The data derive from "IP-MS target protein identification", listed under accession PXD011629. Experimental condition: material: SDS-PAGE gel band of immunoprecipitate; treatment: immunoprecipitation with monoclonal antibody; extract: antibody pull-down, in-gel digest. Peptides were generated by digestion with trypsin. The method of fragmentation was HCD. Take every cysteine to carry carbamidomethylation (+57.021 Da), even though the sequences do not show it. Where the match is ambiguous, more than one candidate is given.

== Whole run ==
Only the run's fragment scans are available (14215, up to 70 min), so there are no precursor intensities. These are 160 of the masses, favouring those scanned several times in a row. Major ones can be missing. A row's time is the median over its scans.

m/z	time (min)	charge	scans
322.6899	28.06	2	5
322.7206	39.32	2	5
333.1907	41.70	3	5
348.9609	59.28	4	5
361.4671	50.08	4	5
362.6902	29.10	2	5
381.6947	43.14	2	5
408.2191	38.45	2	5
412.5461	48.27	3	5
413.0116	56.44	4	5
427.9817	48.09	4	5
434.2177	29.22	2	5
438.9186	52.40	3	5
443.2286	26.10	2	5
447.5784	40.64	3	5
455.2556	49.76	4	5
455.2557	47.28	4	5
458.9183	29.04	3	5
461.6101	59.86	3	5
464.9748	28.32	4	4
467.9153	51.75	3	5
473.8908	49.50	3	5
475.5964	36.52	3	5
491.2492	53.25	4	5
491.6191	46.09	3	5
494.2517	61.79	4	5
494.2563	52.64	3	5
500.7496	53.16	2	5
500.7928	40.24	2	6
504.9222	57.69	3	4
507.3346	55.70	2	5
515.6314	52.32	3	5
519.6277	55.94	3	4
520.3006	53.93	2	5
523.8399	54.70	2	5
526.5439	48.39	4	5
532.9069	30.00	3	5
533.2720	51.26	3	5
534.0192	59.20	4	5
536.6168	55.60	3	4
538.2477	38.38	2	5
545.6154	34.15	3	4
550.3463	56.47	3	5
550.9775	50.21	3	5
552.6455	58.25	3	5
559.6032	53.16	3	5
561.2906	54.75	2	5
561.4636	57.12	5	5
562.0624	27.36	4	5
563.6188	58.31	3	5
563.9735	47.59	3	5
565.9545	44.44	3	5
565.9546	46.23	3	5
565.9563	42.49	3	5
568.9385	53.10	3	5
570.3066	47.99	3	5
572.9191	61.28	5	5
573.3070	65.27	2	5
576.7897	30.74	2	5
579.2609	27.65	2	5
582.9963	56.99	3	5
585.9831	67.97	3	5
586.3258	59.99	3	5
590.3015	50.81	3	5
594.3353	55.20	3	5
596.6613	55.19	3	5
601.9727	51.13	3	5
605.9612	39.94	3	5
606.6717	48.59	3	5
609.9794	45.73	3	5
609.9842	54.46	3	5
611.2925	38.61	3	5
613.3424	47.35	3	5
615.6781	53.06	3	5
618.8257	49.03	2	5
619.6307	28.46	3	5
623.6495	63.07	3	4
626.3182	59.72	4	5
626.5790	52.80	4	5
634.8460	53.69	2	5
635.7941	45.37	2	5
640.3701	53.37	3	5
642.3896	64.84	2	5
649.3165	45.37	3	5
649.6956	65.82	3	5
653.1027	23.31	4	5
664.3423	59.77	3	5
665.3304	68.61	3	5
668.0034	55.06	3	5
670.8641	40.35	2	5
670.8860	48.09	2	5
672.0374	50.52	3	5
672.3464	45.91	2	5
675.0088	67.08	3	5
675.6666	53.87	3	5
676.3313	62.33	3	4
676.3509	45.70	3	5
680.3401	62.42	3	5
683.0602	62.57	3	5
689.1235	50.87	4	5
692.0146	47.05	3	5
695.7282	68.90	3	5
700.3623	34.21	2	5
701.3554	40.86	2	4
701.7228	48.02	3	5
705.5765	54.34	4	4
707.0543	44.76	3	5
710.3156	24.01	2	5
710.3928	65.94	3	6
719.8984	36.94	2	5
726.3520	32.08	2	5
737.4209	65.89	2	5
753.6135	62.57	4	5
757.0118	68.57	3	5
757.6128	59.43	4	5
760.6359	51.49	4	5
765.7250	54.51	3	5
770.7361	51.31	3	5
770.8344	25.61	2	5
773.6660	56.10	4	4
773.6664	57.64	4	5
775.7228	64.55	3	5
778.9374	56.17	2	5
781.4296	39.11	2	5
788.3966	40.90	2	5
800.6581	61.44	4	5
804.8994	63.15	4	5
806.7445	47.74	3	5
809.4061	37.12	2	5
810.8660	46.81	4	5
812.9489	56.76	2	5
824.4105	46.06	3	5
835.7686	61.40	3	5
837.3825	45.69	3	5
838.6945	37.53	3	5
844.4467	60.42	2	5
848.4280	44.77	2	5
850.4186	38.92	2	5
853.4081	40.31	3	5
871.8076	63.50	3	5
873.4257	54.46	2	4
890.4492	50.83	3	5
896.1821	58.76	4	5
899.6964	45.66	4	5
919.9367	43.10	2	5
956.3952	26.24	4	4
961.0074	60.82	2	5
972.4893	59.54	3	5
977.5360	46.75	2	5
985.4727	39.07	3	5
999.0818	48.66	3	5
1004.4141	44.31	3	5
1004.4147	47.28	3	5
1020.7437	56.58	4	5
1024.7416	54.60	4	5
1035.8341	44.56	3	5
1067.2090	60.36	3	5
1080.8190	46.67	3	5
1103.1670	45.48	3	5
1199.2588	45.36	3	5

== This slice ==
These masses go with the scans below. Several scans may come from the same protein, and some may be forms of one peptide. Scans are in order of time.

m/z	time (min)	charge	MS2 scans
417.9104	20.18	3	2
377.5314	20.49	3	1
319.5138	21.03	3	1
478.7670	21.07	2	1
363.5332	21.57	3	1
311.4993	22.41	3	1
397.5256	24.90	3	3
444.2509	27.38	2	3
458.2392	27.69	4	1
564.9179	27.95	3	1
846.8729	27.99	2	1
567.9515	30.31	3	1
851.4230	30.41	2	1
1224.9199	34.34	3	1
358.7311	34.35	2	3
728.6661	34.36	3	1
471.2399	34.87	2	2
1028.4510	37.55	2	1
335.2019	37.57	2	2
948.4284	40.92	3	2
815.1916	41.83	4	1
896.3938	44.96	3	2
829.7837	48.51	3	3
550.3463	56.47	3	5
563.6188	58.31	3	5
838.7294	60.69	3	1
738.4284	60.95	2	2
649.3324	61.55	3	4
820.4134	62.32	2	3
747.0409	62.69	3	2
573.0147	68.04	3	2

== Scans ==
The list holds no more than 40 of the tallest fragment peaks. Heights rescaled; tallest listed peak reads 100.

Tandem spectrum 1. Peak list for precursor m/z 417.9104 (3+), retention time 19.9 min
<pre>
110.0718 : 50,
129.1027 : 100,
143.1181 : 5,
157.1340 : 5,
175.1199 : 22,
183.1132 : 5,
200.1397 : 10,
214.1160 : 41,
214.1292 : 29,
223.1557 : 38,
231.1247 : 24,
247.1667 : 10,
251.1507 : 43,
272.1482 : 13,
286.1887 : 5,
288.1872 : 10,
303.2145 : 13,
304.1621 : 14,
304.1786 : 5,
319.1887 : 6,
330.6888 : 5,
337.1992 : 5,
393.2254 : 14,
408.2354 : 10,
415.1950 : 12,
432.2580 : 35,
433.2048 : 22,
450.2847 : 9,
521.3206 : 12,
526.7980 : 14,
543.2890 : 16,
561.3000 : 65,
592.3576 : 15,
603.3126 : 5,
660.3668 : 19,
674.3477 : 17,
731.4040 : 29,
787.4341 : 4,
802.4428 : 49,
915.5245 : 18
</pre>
Interpretation: AKHLAAVEERK - secure, 99%
Peak annotations:
- imm(H), 110.0718
- y1-18, 129.1027
- b2-17, 183.1132
- b2, 200.1397
- int(HL-28), 223.1557
- int(HL), 251.1507
- y4-18^2+, 272.1482
- y2-17, 286.1887
- y2, 303.2145
- b3-18, 319.1887
- y5^2+, 330.6888
- b3, 337.1992
- int(HLAA), 393.2254
- int(EER), 415.1950
- y3, 432.2580
- b4, 450.2847
- b5, 521.3206
- y9^2+, 526.7980
- y4-18, 543.2890
- y4, 561.3000
- b6, 592.3576
- y5, 660.3668
- y6, 731.4040
- y7, 802.4428
- y8, 915.5245

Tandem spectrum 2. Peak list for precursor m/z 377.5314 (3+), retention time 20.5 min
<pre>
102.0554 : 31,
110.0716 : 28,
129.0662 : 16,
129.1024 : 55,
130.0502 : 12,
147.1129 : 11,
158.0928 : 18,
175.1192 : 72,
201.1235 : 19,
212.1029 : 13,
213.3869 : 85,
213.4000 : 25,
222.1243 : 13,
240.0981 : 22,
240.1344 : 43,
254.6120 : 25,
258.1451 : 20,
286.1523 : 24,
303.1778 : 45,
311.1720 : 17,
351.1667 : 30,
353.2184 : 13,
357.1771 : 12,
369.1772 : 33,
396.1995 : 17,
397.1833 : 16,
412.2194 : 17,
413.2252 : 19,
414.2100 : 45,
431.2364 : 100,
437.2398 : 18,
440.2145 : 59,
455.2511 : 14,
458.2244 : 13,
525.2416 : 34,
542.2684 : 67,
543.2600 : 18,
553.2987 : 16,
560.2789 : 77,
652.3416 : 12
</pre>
Interpretation: EKEALEQQR - secure, 99%
Peak annotations:
- a1, 102.0554
- y1-17, 158.0928
- y1, 175.1192
- b2-18, 240.1344
- b2, 258.1451
- y2, 303.1778
- b3-18, 369.1772
- y3-18, 413.2252
- y3-17, 414.2100
- y3, 431.2364
- b4-18, 440.2145
- b4, 458.2244
- y4-18, 542.2684
- b5-18, 553.2987
- y4, 560.2789

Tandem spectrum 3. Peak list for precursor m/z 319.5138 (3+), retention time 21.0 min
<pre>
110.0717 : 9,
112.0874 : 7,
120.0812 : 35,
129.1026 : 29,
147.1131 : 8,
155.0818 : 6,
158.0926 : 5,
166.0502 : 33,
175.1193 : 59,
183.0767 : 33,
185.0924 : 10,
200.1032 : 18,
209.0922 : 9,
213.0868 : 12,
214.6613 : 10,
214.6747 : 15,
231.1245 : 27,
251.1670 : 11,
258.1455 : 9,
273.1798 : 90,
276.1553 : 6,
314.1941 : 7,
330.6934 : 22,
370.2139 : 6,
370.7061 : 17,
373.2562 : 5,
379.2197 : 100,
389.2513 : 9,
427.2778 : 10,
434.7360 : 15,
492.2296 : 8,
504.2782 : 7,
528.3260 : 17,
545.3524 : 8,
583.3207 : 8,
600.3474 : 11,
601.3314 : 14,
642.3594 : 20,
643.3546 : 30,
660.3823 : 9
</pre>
Interpretation: AQPDTLRR - secure, 99%
Peak annotations:
- imm(R-17), 112.0874
- y1-17, 158.0926
- y1, 175.1193
- b2-17, 183.0767
- int(PD-28), 185.0924
- b2, 200.1032
- int(PD), 213.0868
- y4^2+, 273.1798
- y2-17, 314.1941
- y5^2+, 330.6934
- y6-18^2+, 370.2139
- y6-17^2+, 370.7061
- y6^2+, 379.2197
- y3-17, 427.2778
- y7-17^2+, 434.7360
- y4-17, 528.3260
- y4, 545.3524
- int(PDTLR), 583.3207
- y5-17, 643.3546
- y5, 660.3823

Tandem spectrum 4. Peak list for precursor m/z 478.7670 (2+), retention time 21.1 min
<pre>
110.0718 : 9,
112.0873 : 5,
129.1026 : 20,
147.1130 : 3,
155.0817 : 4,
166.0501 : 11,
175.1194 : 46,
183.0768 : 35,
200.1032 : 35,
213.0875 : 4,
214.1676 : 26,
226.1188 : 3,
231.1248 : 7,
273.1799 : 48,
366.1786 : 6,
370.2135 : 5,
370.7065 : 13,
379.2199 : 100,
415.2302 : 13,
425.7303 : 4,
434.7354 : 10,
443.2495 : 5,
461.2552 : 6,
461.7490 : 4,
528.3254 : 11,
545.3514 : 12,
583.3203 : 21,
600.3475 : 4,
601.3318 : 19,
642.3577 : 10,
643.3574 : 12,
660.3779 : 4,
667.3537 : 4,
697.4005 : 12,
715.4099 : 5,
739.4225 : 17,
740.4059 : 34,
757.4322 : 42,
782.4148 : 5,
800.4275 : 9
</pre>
The same neutral mass as scan 3, in a different charge state and at about the same time. Recurring here: scan 3's b2, y1, y4, y4^2+, y5 and y6^2+.
Interpretation: AQPDTLRR - secure, 99%
Peak annotations:
- imm(R-17), 112.0873
- y1, 175.1194
- b2-17, 183.0768
- b2, 200.1032
- int(PD), 213.0875
- int(QP), 226.1188
- y4^2+, 273.1799
- y6-18^2+, 370.2135
- y6-17^2+, 370.7065
- y6^2+, 379.2199
- y7-17^2+, 434.7354
- y7^2+, 443.2495
- y4-17, 528.3254
- y4, 545.3514
- int(PDTLR), 583.3203
- y5-17, 643.3574
- y5, 660.3779
- y6-18, 739.4225
- y6-17, 740.4059
- y6, 757.4322
- b7, 782.4148

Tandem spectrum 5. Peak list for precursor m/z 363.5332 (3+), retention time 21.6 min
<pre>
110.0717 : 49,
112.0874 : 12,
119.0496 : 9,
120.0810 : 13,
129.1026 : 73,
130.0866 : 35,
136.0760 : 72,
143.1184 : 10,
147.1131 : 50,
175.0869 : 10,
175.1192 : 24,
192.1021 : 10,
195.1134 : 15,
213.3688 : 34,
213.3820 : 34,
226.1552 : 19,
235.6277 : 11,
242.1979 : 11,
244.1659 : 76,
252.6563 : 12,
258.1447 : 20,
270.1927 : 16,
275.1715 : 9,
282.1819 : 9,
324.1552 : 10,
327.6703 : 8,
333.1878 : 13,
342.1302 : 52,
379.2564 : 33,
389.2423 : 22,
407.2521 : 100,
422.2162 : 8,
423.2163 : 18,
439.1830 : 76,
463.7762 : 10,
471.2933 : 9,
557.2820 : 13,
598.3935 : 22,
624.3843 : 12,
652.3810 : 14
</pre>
Interpretation: RLHPPEDPK - secure, 99%
Peak annotations:
- imm(H), 110.0717
- imm(R-17), 112.0874
- y1-18, 129.1026
- y1-17, 130.0866
- y1, 147.1131
- int(PP), 195.1134
- y2-18, 226.1552
- a2, 242.1979
- y2, 244.1659
- b4^2+, 252.6563
- b2, 270.1927
- int(PPE), 324.1552
- int(PED), 342.1302
- a3, 379.2564
- b3-18, 389.2423
- b3, 407.2521
- b7^2+, 423.2163
- int(PPED), 439.1830

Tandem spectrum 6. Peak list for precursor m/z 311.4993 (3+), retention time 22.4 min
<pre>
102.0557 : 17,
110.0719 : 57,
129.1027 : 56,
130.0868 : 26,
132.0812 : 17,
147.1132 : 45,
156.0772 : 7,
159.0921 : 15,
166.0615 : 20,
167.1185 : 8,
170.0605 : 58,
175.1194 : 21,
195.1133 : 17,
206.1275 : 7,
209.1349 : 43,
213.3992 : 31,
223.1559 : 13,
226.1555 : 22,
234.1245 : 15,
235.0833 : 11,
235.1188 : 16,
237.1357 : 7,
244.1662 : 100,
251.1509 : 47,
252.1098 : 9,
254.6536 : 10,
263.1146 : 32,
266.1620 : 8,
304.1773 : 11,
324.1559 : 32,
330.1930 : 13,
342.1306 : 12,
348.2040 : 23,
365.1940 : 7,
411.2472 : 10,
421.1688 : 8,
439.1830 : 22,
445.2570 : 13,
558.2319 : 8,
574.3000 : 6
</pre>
Relative to scan 5, this peptide measures about 156.10 Da lighter. Shared peaks include that scan's y1 and y2. Shifted by that mass: that scan's b3 to 251.1509 (b2 here).
Interpretation: LHPPEDPK - secure, 99%
Peak annotations:
- imm(E), 102.0557
- imm(H), 110.0719
- y1-18, 129.1027
- y1-17, 130.0868
- y1, 147.1132
- a2, 223.1559
- y2-18, 226.1555
- y2, 244.1662
- b2, 251.1509
- int(PPE), 324.1559
- b3-18, 330.1930
- int(PED), 342.1306
- b3, 348.2040
- int(PPED), 439.1830
- b4, 445.2570
- b5, 574.3000

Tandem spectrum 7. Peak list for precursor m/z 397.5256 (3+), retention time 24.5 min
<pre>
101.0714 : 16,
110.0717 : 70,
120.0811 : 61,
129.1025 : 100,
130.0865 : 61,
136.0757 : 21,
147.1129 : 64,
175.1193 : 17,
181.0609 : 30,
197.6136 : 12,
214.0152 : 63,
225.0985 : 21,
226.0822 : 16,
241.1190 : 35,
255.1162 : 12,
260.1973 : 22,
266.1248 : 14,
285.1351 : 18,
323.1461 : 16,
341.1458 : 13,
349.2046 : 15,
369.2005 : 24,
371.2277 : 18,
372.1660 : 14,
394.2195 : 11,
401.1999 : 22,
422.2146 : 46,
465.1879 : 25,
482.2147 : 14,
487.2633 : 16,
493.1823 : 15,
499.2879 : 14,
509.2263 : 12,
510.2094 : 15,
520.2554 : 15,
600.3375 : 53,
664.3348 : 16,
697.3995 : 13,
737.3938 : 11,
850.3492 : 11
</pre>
Interpretation: QNFHM(+15.99)EQLK - secure, 99%
Peak annotations:
- a1, 101.0714
- imm(H), 110.0717
- imm(F), 120.0811
- y1-18, 129.1025
- y1-17, 130.0865
- y1, 147.1129
- b2-18, 225.0985
- b2-17, 226.0822
- b4-18^2+, 255.1162
- y2, 260.1973
- int(FH), 285.1351
- y6-64^2+, 369.2005
- y3-17, 371.2277
- b3-18, 372.1660
- y6^2+, 401.1999
- y4-18, 499.2879
- b4-18, 509.2263
- b4-17, 510.2094
- y5-64, 600.3375
- y5, 664.3348
- y6-64, 737.3938

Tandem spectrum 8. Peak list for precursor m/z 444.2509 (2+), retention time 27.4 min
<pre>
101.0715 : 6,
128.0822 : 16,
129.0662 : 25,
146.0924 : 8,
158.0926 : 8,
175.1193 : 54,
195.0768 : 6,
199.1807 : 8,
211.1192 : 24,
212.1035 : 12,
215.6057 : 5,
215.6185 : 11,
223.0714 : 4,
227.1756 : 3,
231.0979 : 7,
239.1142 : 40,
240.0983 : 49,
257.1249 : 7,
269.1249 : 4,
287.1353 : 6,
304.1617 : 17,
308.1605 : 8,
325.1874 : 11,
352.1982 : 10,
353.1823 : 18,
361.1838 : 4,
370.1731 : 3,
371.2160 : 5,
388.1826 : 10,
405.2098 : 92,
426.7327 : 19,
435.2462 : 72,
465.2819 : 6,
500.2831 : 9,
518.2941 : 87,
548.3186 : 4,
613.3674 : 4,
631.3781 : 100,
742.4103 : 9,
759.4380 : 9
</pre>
Interpretation: QQLLTER - secure, 99%
Peak annotations:
- a1, 101.0715
- y1-17, 158.0926
- y1, 175.1193
- int(LL-28), 199.1807
- int(LL), 227.1756
- int(TE), 231.0979
- b2-18, 239.1142
- b2-17, 240.0983
- b2, 257.1249
- y2-17, 287.1353
- y2, 304.1617
- b3-18, 352.1982
- b3-17, 353.1823
- y6-18^2+, 371.2160
- y3-17, 388.1826
- y3, 405.2098
- precursor-18^2+, 435.2462
- b4-18, 465.2819
- y4-18, 500.2831
- y4, 518.2941
- y5-18, 613.3674
- y5, 631.3781
- y6-17, 742.4103
- y6, 759.4380

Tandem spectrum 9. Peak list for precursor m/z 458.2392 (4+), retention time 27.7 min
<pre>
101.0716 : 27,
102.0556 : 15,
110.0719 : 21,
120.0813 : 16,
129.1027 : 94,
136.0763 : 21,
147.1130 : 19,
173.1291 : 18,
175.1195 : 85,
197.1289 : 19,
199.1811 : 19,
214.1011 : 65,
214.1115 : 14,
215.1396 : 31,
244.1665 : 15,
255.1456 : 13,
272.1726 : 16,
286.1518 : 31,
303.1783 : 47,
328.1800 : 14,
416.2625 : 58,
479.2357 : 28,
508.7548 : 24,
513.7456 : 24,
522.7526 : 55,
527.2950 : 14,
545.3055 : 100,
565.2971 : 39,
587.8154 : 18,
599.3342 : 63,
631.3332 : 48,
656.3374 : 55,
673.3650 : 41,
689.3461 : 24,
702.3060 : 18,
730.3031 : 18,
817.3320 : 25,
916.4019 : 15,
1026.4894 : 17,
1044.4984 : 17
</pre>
Interpretation: KVDAREEESIQEIQR - secure, 99%
Peak annotations:
- imm(Q), 101.0716
- imm(E), 102.0556
- y1, 175.1195
- y2-17, 286.1518
- y2, 303.1783
- y5-18^2+, 328.1800
- y3, 416.2625
- b8^2+, 479.2357
- b9-18^2+, 513.7456
- b9^2+, 522.7526
- y4-18, 527.2950
- y4, 545.3055
- y5-17, 656.3374
- y5, 673.3650
- b9-18, 1026.4894
- b9, 1044.4984

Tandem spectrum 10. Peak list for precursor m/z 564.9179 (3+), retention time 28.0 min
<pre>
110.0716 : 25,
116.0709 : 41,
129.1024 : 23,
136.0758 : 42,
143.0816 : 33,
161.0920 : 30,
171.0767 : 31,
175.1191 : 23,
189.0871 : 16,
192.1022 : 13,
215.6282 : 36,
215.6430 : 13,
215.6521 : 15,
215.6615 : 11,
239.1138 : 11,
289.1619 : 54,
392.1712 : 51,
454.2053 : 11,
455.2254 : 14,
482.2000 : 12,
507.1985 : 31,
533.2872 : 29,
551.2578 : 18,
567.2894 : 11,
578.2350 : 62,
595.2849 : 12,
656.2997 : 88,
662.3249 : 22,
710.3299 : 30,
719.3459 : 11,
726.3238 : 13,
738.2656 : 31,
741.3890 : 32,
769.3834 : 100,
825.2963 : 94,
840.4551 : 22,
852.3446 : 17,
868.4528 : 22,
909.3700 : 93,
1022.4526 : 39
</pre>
Interpretation: SGRPEELVSCADCGR - secure, 99%
Peak annotations:
- y1, 175.1191
- y3, 392.1712
- y4, 507.1985
- y5, 578.2350
- b6, 656.2997
- y6, 738.2656
- a7, 741.3890
- b7, 769.3834
- y7, 825.2963
- a8, 840.4551
- b8, 868.4528

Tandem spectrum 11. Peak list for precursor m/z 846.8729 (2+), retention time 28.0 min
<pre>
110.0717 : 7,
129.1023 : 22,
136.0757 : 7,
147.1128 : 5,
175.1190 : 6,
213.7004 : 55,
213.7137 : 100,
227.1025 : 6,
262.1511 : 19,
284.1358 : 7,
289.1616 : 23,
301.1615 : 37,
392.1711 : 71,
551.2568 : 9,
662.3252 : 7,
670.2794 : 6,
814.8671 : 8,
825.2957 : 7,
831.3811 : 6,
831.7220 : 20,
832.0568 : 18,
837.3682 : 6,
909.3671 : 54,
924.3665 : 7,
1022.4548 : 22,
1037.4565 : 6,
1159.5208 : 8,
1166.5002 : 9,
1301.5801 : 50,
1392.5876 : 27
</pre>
The same neutral mass as scan 10, at another charge and at about the same time. Recurring here: that scan's y1, y3 and y7.
Interpretation: SGRPEELVSCADCGR - secure, 99%
Peak annotations:
- y1, 175.1190
- b3-17, 284.1358
- b3, 301.1615
- y3, 392.1711
- y7, 825.2957
- y8, 924.3665
- y9, 1037.4565
- y10, 1166.5002
- b12, 1301.5801
- y12, 1392.5876

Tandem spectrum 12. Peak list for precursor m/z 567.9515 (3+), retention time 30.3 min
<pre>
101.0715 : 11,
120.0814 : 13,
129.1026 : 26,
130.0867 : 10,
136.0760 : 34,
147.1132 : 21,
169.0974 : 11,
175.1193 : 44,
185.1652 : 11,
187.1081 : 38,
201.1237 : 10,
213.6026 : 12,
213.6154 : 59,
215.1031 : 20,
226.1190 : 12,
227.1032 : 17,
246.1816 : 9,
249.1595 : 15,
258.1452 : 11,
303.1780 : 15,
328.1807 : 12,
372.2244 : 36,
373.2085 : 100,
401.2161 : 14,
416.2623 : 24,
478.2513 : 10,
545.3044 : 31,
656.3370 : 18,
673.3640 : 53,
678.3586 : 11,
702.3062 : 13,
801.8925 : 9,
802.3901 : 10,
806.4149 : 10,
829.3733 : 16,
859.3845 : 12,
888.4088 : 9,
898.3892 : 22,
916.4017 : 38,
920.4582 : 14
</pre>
Compared with scan 9, the neutral mass is about 128.10 Da lighter. The peaks in common include scan 9's y1, y2, y3, y4 and y5. Shifted by that mass: scan 9's b9 to 916.4017 (b8 here).
Interpretation: VDAREEESIQEIQR - secure, 99%
Peak annotations:
- imm(Q), 101.0715
- y1, 175.1193
- a2, 187.1081
- int(SI), 201.1237
- b2, 215.1031
- a3, 258.1452
- y2, 303.1780
- y5-18^2+, 328.1807
- y3, 416.2623
- y4, 545.3044
- y5-17, 656.3370
- y5, 673.3640
- y13^2+, 801.8925
- y13^2+ 13C, 802.3901
- b7, 829.3733
- a8, 888.4088
- b8-18, 898.3892
- b8, 916.4017

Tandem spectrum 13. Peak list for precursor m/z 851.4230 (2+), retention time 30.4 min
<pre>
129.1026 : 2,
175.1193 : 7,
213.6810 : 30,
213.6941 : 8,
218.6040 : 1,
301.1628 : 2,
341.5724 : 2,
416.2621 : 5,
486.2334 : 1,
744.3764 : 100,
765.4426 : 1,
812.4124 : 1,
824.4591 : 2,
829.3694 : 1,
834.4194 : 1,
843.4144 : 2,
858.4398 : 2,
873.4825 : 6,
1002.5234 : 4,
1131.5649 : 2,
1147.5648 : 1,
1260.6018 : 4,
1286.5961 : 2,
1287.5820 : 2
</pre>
The same neutral mass as scan 12, in a different charge state and at about the same time. Recurring here: that scan's b7, y1 and y3.
Interpretation: VDAREEESIQEIQR - secure, 99%
Peak annotations:
- y1, 175.1193
- y3, 416.2621
- int(AREE), 486.2334
- y12^2+, 744.3764
- b7, 829.3694
- y7, 873.4825
- y8, 1002.5234
- y9, 1131.5649
- y10, 1260.6018
- b11, 1286.5961

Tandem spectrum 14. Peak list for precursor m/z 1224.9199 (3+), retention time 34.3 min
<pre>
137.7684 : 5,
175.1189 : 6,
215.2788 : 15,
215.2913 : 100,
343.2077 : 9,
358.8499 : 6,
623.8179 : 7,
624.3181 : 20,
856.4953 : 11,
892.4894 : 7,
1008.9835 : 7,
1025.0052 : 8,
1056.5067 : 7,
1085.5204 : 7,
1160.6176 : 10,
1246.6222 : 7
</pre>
Interpretation: no peptide assigned

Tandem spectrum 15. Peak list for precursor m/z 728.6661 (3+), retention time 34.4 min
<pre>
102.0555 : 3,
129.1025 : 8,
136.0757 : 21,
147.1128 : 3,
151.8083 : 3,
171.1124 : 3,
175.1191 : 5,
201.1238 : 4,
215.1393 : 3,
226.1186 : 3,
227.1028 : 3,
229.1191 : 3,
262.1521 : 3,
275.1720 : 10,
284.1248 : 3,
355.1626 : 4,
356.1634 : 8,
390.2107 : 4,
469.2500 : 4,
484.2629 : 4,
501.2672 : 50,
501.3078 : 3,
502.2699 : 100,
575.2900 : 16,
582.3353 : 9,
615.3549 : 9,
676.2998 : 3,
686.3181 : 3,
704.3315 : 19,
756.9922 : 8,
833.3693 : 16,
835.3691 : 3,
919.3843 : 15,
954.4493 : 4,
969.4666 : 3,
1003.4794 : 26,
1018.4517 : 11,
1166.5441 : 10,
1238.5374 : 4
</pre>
Interpretation: KMATDEENVYGLEENAQSR - secure, 99%
Peak annotations:
- imm(E), 102.0555
- imm(Y), 136.0757
- y1, 175.1191
- y2, 262.1521
- y3, 390.2107
- y5, 575.2900
- b6, 676.2998
- y6-18, 686.3181
- y6, 704.3315
- y7, 833.3693
- b8, 919.3843
- y9, 1003.4794
- b9, 1018.4517
- y10, 1166.5441
- b11, 1238.5374

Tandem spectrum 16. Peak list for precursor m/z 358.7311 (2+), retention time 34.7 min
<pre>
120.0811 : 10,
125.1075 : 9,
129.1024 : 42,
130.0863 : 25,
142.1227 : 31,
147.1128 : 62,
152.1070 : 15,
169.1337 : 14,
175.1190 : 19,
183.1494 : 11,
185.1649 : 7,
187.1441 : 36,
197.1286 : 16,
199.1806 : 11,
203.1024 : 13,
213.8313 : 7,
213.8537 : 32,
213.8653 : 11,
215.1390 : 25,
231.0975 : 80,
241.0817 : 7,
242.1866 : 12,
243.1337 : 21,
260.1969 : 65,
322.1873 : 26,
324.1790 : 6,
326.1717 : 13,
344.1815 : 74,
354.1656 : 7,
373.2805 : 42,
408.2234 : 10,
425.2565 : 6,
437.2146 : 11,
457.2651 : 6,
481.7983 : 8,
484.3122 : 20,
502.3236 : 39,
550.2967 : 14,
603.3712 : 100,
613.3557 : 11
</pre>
Interpretation: unknown

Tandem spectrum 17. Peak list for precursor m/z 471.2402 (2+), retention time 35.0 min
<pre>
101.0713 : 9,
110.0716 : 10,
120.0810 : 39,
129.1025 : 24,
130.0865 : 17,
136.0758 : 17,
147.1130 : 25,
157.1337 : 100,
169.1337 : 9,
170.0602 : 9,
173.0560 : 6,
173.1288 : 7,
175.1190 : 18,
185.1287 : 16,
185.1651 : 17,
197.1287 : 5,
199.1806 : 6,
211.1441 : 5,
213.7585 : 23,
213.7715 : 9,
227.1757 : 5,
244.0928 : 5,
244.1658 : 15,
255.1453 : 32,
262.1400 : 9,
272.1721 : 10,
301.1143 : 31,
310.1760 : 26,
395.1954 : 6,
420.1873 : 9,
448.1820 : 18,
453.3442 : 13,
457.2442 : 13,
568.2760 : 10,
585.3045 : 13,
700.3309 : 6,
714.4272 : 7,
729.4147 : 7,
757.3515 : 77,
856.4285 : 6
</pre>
Interpretation: ALGDQFYK - secure, 99%
Peak annotations:
- imm(Q), 101.0713
- imm(F), 120.0810
- y1-18, 129.1025
- y1-17, 130.0865
- imm(Y), 136.0758
- y1, 147.1130
- a2, 157.1337
- int(GD), 173.0560
- b2, 185.1287
- int(DQ), 244.0928
- int(GDQ), 301.1143
- y2, 310.1760
- int(GDQF), 448.1820
- y3, 457.2442
- y4-17, 568.2760
- y4, 585.3045
- y5, 700.3309
- y6, 757.3515

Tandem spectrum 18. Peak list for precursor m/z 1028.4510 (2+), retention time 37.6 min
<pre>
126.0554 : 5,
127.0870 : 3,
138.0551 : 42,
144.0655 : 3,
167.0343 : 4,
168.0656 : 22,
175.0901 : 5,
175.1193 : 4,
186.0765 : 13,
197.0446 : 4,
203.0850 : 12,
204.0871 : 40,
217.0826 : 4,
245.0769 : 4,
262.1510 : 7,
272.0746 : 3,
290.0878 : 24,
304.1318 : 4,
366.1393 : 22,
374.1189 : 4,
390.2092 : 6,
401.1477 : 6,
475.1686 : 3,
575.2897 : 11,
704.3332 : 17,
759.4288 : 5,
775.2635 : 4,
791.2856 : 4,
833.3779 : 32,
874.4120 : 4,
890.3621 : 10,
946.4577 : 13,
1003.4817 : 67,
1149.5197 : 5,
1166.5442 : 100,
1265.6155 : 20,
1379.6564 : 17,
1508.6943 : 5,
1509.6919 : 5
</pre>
Against scan 15, this peptide measures about 128.09 Da lighter. Recurring here: that scan's y1, y2, y3, y5, y6, y7, y9 and y10. Shifted by that mass: that scan's b8 to 791.2856 (b7 here), b9 to 890.3621 (b8 here).
Interpretation: MATDEENVYGLEENAQSR - secure, 99%
Peak annotations:
- a2, 175.0901
- y1, 175.1193
- b2, 203.0850
- int(TD), 217.0826
- int(DE), 245.0769
- y2, 262.1510
- b3, 304.1318
- int(DEE), 374.1189
- y3, 390.2092
- b4-18, 401.1477
- int(TDEE), 475.1686
- y5, 575.2897
- y6, 704.3332
- b7, 791.2856
- y7, 833.3779
- b8, 890.3621
- y8, 946.4577
- y9, 1003.4817
- y10-17, 1149.5197
- y10, 1166.5442
- y11, 1265.6155
- y12, 1379.6564
- y13, 1508.6943
- y13 13C, 1509.6919

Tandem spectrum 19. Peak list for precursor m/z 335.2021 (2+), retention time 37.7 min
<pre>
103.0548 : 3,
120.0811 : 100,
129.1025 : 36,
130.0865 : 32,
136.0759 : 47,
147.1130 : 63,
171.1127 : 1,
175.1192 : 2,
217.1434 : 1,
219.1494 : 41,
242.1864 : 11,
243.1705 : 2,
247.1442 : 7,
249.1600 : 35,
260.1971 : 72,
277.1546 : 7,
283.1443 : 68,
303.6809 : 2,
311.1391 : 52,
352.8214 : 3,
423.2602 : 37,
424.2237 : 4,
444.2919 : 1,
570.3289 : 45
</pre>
Interpretation: not identified

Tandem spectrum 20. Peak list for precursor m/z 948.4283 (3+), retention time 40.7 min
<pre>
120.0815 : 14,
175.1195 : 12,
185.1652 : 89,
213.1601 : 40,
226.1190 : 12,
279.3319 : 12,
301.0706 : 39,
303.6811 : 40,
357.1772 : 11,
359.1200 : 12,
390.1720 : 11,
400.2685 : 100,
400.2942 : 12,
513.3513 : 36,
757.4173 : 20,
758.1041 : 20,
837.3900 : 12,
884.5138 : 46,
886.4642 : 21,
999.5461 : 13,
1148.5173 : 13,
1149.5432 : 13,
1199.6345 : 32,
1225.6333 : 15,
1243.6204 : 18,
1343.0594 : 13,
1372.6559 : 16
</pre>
Interpretation: VLENDENVEEGNEEEDLEEDIPKR - probable, 90%
Peak annotations:
- y1, 175.1195
- a2, 185.1652
- b2, 213.1601
- int(LEN), 357.1772
- int(END), 359.1200
- y3, 400.2685
- y4, 513.3513
- y6, 757.4173
- y7, 886.4642
- y8, 999.5461
- y10, 1243.6204
- y11, 1372.6559

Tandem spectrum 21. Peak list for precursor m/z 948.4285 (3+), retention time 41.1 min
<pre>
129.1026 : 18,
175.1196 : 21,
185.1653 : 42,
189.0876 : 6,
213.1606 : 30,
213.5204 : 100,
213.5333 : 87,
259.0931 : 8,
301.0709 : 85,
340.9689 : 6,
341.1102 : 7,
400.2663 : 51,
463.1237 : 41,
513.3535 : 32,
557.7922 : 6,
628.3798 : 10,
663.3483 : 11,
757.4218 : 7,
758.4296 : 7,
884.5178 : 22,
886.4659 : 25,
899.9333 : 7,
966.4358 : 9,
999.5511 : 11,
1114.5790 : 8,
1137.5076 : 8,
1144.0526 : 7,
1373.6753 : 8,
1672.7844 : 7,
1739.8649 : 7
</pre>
The same precursor as scan 20 and at about the same time. The peaks in common include that scan's b2, y1, y3, y4, y6, y7 and y8.
Interpretation: VLENDENVEEGNEEEDLEEDIPKR - probable, 90%
Peak annotations:
- y1, 175.1196
- a2, 185.1653
- b2, 213.1606
- y3, 400.2663
- y4, 513.3535
- y9^2+, 557.7922
- y5, 628.3798
- y6, 757.4218
- y7, 886.4659
- y8, 999.5511
- y9, 1114.5790
- y14, 1672.7844

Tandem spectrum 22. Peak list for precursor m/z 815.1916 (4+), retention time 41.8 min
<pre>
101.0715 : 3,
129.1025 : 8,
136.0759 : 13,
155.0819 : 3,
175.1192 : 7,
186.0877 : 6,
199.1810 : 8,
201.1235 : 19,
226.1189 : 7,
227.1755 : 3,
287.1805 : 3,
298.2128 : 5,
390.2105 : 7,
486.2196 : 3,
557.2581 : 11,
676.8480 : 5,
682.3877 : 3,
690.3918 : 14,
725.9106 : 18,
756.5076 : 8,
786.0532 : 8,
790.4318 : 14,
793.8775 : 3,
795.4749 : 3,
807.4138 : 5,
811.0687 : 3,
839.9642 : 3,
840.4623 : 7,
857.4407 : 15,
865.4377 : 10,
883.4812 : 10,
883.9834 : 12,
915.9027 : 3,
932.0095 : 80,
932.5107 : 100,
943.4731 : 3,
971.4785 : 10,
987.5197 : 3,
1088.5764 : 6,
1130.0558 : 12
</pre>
Interpretation: unknown

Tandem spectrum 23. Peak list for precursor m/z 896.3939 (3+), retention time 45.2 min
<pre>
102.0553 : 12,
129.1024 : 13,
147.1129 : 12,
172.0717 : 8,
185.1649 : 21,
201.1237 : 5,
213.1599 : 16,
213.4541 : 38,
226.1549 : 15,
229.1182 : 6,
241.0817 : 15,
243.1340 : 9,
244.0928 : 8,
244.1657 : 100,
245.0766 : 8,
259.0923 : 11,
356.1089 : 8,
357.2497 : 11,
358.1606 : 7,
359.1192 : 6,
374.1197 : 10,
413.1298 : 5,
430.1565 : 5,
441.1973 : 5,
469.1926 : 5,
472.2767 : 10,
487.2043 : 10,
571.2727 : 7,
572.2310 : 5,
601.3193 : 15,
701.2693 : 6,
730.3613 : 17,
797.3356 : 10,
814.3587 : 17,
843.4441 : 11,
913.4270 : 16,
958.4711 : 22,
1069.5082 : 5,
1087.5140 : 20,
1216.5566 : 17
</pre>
Relative to scan 20, this peptide measures about 156.10 Da lighter. Shared peaks include scan 20's b2. Moved by the same mass: that scan's y3 to 244.1657 (y2 here), y4 to 357.2497 (y3 here), y6 to 601.3193 (y5 here), y7 to 730.3613 (y6 here), y8 to 843.4441 (y7 here).
Interpretation: VLENDENVEEGNEEEDLEEDIPK - secure, 99%
Peak annotations:
- imm(E), 102.0553
- y1-18, 129.1024
- y1, 147.1129
- int(GN), 172.0717
- a2, 185.1649
- int(VE-28), 201.1237
- b2, 213.1599
- y2-18, 226.1549
- int(VE), 229.1182
- int(EE-18), 241.0817
- int(LE), 243.1340
- int(EN), 244.0928
- y2, 244.1657
- int(DE), 245.0766
- int(EE), 259.0923
- int(EED-18), 356.1089
- y3, 357.2497
- int(VEE), 358.1606
- int(END), 359.1192
- int(EED), 374.1197
- int(EEGN), 430.1565
- y4, 472.2767
- int(EEDL), 487.2043
- b5, 571.2727
- y5, 601.3193
- y6, 730.3613
- b7-17, 797.3356
- b7, 814.3587
- y7, 843.4441
- b8, 913.4270
- y8, 958.4711
- y9-18, 1069.5082
- y9, 1087.5140
- y10, 1216.5566

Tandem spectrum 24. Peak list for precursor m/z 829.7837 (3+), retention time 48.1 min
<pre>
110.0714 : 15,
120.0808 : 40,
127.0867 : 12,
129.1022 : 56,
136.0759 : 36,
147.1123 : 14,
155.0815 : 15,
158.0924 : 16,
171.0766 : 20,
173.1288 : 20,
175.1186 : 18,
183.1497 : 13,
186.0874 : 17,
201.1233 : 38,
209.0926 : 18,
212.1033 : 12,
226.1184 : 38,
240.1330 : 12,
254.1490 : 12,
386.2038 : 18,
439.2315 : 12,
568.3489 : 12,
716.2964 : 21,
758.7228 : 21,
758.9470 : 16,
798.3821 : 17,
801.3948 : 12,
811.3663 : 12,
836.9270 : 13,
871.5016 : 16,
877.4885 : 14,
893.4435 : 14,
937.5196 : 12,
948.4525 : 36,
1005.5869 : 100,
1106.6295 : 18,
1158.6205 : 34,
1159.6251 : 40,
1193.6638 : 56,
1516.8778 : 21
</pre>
Interpretation: SLNAASAMGPAPLISTPPSRPPQVK - probable, 90%
Peak annotations:
- y1-18, 129.1022
- y1, 147.1123
- a2, 173.1288
- b2, 201.1233
- int(GPA), 226.1184
- b4, 386.2038
- b5-18, 439.2315
- y5, 568.3489
- y14^2+, 758.9470
- y17^2+, 871.5016
- y9, 1005.5869
- y10, 1106.6295
- y11, 1193.6638
- y14, 1516.8778

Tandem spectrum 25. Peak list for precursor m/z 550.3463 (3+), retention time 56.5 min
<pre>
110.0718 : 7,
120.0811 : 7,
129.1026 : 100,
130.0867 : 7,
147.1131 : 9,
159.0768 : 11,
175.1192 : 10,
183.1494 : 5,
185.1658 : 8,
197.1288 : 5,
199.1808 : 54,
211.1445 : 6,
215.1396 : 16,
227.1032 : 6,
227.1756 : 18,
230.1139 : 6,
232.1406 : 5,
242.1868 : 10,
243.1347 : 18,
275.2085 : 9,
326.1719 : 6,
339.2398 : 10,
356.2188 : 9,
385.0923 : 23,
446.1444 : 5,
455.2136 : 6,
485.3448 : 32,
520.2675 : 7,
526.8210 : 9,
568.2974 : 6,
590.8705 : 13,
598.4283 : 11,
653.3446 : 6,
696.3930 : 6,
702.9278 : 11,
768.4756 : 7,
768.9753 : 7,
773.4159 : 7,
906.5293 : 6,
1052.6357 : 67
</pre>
Interpretation: LLEIKPEVELPLKK - secure, 99%
Peak annotations:
- y1-18, 129.1026
- y1-17, 130.0867
- y1, 147.1131
- int(LP-28), 183.1494
- a2, 199.1808
- int(LP), 211.1445
- int(LE-28), 215.1396
- int(PE), 227.1032
- b2, 227.1756
- int(IK), 242.1868
- int(LE), 243.1347
- y2, 275.2085
- int(PEV), 326.1719
- int(IKP), 339.2398
- b3, 356.2188
- int(PEVE), 455.2136
- y4, 485.3448
- y9^2+, 526.8210
- int(PEVEL), 568.2974
- y10^2+, 590.8705
- y5, 598.4283
- y12-18^2+, 702.9278
- y13^2+, 768.4756
- y13^2+ 13C, 768.9753
- y9, 1052.6357

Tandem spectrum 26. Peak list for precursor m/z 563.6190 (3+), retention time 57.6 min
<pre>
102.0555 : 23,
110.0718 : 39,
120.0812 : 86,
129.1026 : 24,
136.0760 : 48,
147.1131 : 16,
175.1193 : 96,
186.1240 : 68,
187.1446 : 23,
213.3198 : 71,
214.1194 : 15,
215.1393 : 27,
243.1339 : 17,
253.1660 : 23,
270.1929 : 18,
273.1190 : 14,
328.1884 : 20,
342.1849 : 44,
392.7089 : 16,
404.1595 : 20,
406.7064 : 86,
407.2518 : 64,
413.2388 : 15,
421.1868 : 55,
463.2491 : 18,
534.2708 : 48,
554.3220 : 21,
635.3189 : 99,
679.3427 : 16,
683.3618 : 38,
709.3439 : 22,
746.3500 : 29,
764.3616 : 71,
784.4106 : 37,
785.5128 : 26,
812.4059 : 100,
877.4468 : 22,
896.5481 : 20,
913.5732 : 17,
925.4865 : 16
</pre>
Interpretation: LRHFEELETIMDR - secure, 99%
Peak annotations:
- imm(E), 102.0555
- imm(H), 110.0718
- imm(F), 120.0812
- y1, 175.1193
- int(TI-28), 187.1446
- int(TI), 215.1393
- int(EL), 243.1339
- b2-17, 253.1660
- b2, 270.1929
- y2-17, 273.1190
- b5^2+, 342.1849
- y3-17, 404.1595
- b6^2+, 406.7064
- b3, 407.2518
- y3, 421.1868
- b7^2+, 463.2491
- y4, 534.2708
- b4, 554.3220
- y5, 635.3189
- b5, 683.3618
- y6-18, 746.3500
- y6, 764.3616
- a6, 784.4106
- b6, 812.4059
- y7, 877.4468
- b7, 925.4865

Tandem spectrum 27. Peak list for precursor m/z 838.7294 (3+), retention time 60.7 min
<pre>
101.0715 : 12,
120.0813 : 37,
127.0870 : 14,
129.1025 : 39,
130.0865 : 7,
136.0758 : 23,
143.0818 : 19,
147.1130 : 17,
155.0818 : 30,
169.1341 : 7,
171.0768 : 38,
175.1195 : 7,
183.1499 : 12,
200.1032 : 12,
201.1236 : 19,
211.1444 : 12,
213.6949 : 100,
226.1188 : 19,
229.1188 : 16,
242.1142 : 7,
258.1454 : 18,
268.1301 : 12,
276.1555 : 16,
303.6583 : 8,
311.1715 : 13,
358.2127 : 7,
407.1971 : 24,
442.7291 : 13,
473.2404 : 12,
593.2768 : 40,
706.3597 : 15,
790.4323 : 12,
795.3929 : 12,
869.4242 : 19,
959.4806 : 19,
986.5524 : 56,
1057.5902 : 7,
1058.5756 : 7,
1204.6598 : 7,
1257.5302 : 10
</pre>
Interpretation: LPFLDSQTGVAQNNCYIWMEK - secure, 99%
Peak annotations:
- imm(Q), 101.0715
- imm(F), 120.0813
- y1-18, 129.1025
- y1-17, 130.0865
- imm(Y), 136.0758
- y1, 147.1130
- a2, 183.1499
- b2, 211.1444
- y2-18, 258.1454
- y2, 276.1555
- b3, 358.2127
- y3, 407.1971
- int(PFLD), 473.2404
- y4, 593.2768
- y5, 706.3597
- y6, 869.4242
- b9, 959.4806
- y9, 1257.5302

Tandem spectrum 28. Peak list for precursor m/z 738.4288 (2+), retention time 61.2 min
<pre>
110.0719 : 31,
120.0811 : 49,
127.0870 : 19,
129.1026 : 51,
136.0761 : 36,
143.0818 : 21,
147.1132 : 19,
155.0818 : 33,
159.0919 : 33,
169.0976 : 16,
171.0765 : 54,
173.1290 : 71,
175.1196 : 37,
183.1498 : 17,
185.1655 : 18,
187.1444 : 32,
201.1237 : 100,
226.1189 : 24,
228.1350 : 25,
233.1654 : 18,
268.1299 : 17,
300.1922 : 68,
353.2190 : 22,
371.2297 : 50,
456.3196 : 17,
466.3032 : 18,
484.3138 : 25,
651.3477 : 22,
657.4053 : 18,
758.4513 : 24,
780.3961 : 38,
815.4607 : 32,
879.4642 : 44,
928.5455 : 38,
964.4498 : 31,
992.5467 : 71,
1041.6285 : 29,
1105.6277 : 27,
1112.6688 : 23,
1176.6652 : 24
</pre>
Interpretation: SLVALLVETQM(+15.99)KK - secure, 99%
Peak annotations:
- y1-18, 129.1026
- y1, 147.1132
- a2, 173.1290
- b2, 201.1237
- b3, 300.1922
- b4-18, 353.2190
- b4, 371.2297
- a5, 456.3196
- b5-18, 466.3032
- b5, 484.3138
- y5, 651.3477
- y6, 780.3961
- y7-64, 815.4607
- y7, 879.4642
- y8-64, 928.5455
- y8, 992.5467
- y9-64, 1041.6285
- y9, 1105.6277
- y10-64, 1112.6688
- y10, 1176.6652

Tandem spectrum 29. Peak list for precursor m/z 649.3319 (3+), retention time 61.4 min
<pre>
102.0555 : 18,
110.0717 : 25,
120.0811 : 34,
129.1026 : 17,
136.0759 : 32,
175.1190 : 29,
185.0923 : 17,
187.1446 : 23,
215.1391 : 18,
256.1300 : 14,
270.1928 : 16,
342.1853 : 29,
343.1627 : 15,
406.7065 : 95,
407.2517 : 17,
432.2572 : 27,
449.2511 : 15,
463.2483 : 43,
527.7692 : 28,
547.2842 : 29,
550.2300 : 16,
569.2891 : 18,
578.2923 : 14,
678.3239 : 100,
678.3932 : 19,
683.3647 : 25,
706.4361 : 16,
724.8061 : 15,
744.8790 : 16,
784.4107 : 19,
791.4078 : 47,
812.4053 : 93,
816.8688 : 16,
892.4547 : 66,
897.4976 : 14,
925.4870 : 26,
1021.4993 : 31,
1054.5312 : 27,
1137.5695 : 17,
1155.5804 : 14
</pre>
Relative to scan 26, this peptide measures about 257.14 Da heavier. Recurring here: that scan's b2, b3, b5, b5^2+, b6, b6^2+, b7 and b7^2+. Shifted by that mass: that scan's y1 to 432.2572 (y3 here), y3 to 678.3239 (y5 here), y4 to 791.4078 (y6 here), y5 to 892.4547 (y7 here), y6 to 1021.4993 (y8 here).
Interpretation: LRHFEELETIMDREK - secure, 99%
Peak annotations:
- imm(E), 102.0555
- imm(H), 110.0717
- imm(F), 120.0811
- y1-18, 129.1026
- int(TI-28), 187.1446
- int(TI), 215.1391
- b2, 270.1928
- b5^2+, 342.1853
- b6^2+, 406.7065
- b3, 407.2517
- y3, 432.2572
- b7^2+, 463.2483
- b8^2+, 527.7692
- y4, 547.2842
- b9-18^2+, 569.2891
- b9^2+, 578.2923
- y5, 678.3239
- b5, 683.3647
- a6, 784.4107
- y6, 791.4078
- b6, 812.4053
- y7, 892.4547
- a7, 897.4976
- b7, 925.4870
- y8, 1021.4993
- b8, 1054.5312
- b9-18, 1137.5695
- b9, 1155.5804

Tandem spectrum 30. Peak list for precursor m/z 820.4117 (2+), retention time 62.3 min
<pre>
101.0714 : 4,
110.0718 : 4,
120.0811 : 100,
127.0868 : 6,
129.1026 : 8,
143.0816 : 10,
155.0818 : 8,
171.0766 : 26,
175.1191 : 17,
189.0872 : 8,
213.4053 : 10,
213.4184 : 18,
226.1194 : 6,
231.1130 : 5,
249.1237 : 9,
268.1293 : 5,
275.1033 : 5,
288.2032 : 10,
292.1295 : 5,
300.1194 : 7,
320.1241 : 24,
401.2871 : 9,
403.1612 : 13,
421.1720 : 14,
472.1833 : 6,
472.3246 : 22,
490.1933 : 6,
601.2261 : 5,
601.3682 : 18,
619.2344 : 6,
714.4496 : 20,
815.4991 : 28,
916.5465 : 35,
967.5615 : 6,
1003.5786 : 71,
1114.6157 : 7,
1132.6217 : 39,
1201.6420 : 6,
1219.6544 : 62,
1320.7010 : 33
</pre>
Interpretation: DGFTSESTTLEALLR - secure, 99%
Peak annotations:
- imm(F), 120.0811
- int(TS-18), 171.0766
- y1, 175.1191
- int(TS), 189.0872
- int(FT-18), 231.1130
- int(FT), 249.1237
- y2, 288.2032
- a3, 292.1295
- b3, 320.1241
- y3, 401.2871
- b4-18, 403.1612
- b4, 421.1720
- y4, 472.3246
- b5-18, 490.1933
- y5, 601.3682
- b6-18, 619.2344
- y6, 714.4496
- y7, 815.4991
- y8, 916.5465
- y9, 1003.5786
- y10-18, 1114.6157
- y10, 1132.6217
- y11-18, 1201.6420
- y11, 1219.6544
- y12, 1320.7010

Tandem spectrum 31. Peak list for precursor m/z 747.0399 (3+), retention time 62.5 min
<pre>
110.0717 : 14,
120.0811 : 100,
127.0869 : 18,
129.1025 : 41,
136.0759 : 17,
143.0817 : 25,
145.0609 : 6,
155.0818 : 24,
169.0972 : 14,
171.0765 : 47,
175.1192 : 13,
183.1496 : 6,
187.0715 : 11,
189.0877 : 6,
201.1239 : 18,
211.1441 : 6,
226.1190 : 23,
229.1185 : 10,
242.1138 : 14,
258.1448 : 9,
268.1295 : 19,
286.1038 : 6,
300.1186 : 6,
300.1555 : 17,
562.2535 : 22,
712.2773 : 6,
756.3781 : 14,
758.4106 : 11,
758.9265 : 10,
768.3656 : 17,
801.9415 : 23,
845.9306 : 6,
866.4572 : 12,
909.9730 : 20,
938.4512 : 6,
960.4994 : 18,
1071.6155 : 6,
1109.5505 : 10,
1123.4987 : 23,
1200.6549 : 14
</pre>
Interpretation: DGFTSESTTLEALLRGEGVEK - probable, 90%
Peak annotations:
- imm(F), 120.0811
- y1-18, 129.1025
- a2, 145.0609
- y2-18, 258.1448
- y14^2+, 758.4106
- y15^2+, 801.9415
- y16^2+, 866.4572
- y17^2+, 909.9730
- y18^2+, 960.4994
- y10, 1071.6155
- y11, 1200.6549

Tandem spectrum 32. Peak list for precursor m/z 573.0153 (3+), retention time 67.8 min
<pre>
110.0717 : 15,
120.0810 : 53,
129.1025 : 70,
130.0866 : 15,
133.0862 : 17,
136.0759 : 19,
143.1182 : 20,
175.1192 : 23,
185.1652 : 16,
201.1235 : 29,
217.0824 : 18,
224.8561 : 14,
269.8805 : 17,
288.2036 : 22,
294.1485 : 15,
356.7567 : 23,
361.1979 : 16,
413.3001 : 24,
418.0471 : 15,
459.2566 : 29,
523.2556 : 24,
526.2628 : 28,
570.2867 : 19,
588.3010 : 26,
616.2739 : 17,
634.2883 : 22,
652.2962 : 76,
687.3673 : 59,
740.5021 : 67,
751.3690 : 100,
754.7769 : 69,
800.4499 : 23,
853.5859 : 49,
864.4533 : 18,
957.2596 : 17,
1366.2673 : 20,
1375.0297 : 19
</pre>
Interpretation: KIKSLVALLVETQM(+15.99)K - probable, 90%
Peak annotations:
- y1-18, 129.1025
- y1-17, 130.0866
- y2, 294.1485
- y4-64, 459.2566
- y4, 523.2556
- y5-64, 588.3010
- y5-18, 634.2883
- y5, 652.2962
- y6-64, 687.3673
- b7, 740.5021
- y6, 751.3690
- y7-64, 800.4499
- b8, 853.5859
- y7, 864.4533

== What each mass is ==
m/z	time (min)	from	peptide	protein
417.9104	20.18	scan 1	AKHLAAVEERK	SMARCC1 (or a close relative)
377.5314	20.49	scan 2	EKEALEQQR	SMARCC1
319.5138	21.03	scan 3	AQPDTLRR	RHOG
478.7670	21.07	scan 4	AQPDTLRR	RHOG
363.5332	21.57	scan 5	RLHPPEDPK	DPF3
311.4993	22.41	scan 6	LHPPEDPK	DPF3
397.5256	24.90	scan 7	QNFHM(+15.99)EQLK	SMARCC1
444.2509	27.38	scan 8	QQLLTER	SMARCC1
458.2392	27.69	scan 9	KVDAREEESIQEIQR	DPF3
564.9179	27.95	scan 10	SGRPEELVSCADCGR	DPF3
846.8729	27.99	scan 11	SGRPEELVSCADCGR	DPF3
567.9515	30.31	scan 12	VDAREEESIQEIQR	DPF3
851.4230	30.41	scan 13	VDAREEESIQEIQR	DPF3
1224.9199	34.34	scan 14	no label	-
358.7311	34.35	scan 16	no label	-
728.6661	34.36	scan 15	KMATDEENVYGLEENAQSR	GIMAP1
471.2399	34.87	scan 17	ALGDQFYK	DPF3
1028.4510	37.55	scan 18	MATDEENVYGLEENAQSR	GIMAP1
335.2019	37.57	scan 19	no label	-
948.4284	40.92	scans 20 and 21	VLENDENVEEGNEEEDLEEDIPKR	DPF3
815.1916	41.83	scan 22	no label	-
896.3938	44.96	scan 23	VLENDENVEEGNEEEDLEEDIPK	DPF3
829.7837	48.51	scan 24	SLNAASAMGPAPLISTPPSRPPQVK	SATB1
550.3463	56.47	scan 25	LLEIKPEVELPLKK	DPF3
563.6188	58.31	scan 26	LRHFEELETIMDR	SMARCC1 (or a close relative)
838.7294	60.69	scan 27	LPFLDSQTGVAQNNCYIWMEK	DPF3 (or a close relative)
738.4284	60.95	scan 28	SLVALLVETQM(+15.99)KK	SMARCC1 (or a close relative)
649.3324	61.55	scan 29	LRHFEELETIMDREK	SMARCC1
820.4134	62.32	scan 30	DGFTSESTTLEALLR	DPF3
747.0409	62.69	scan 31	DGFTSESTTLEALLRGEGVEK	DPF3
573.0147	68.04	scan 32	KIKSLVALLVETQM(+15.99)K	SMARCC1 (or a close relative)

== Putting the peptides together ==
- Scans 1, 2, 7, 8, 26, 28, 29 and 32: 8 peptides of SWI/SNF complex subunit SMARCC1 (SMARCC1, Q92922, Homo sapiens). These scans cover residues 881-906 and 911-948 of its 1105 residues. 4 of the peptides could also come from a close relative.
- Scans 5, 6, 9, 10, 11, 12, 13, 17, 20, 21, 23, 25, 27, 30 and 31: 12 peptides of Zinc finger protein DPF3 (DPF3, Q92784, Homo sapiens). These scans cover residues 11-18, 39-59, 84-92, 95-168 and 275-289 of its 378 residues. 1 of the peptides could also come from a close relative.
- Scans 15 and 18: 2 peptides of GTPase IMAP family member 1 (GIMAP1, Q8WWP7, Homo sapiens). These scans cover residues 5-23 of its 306 residues.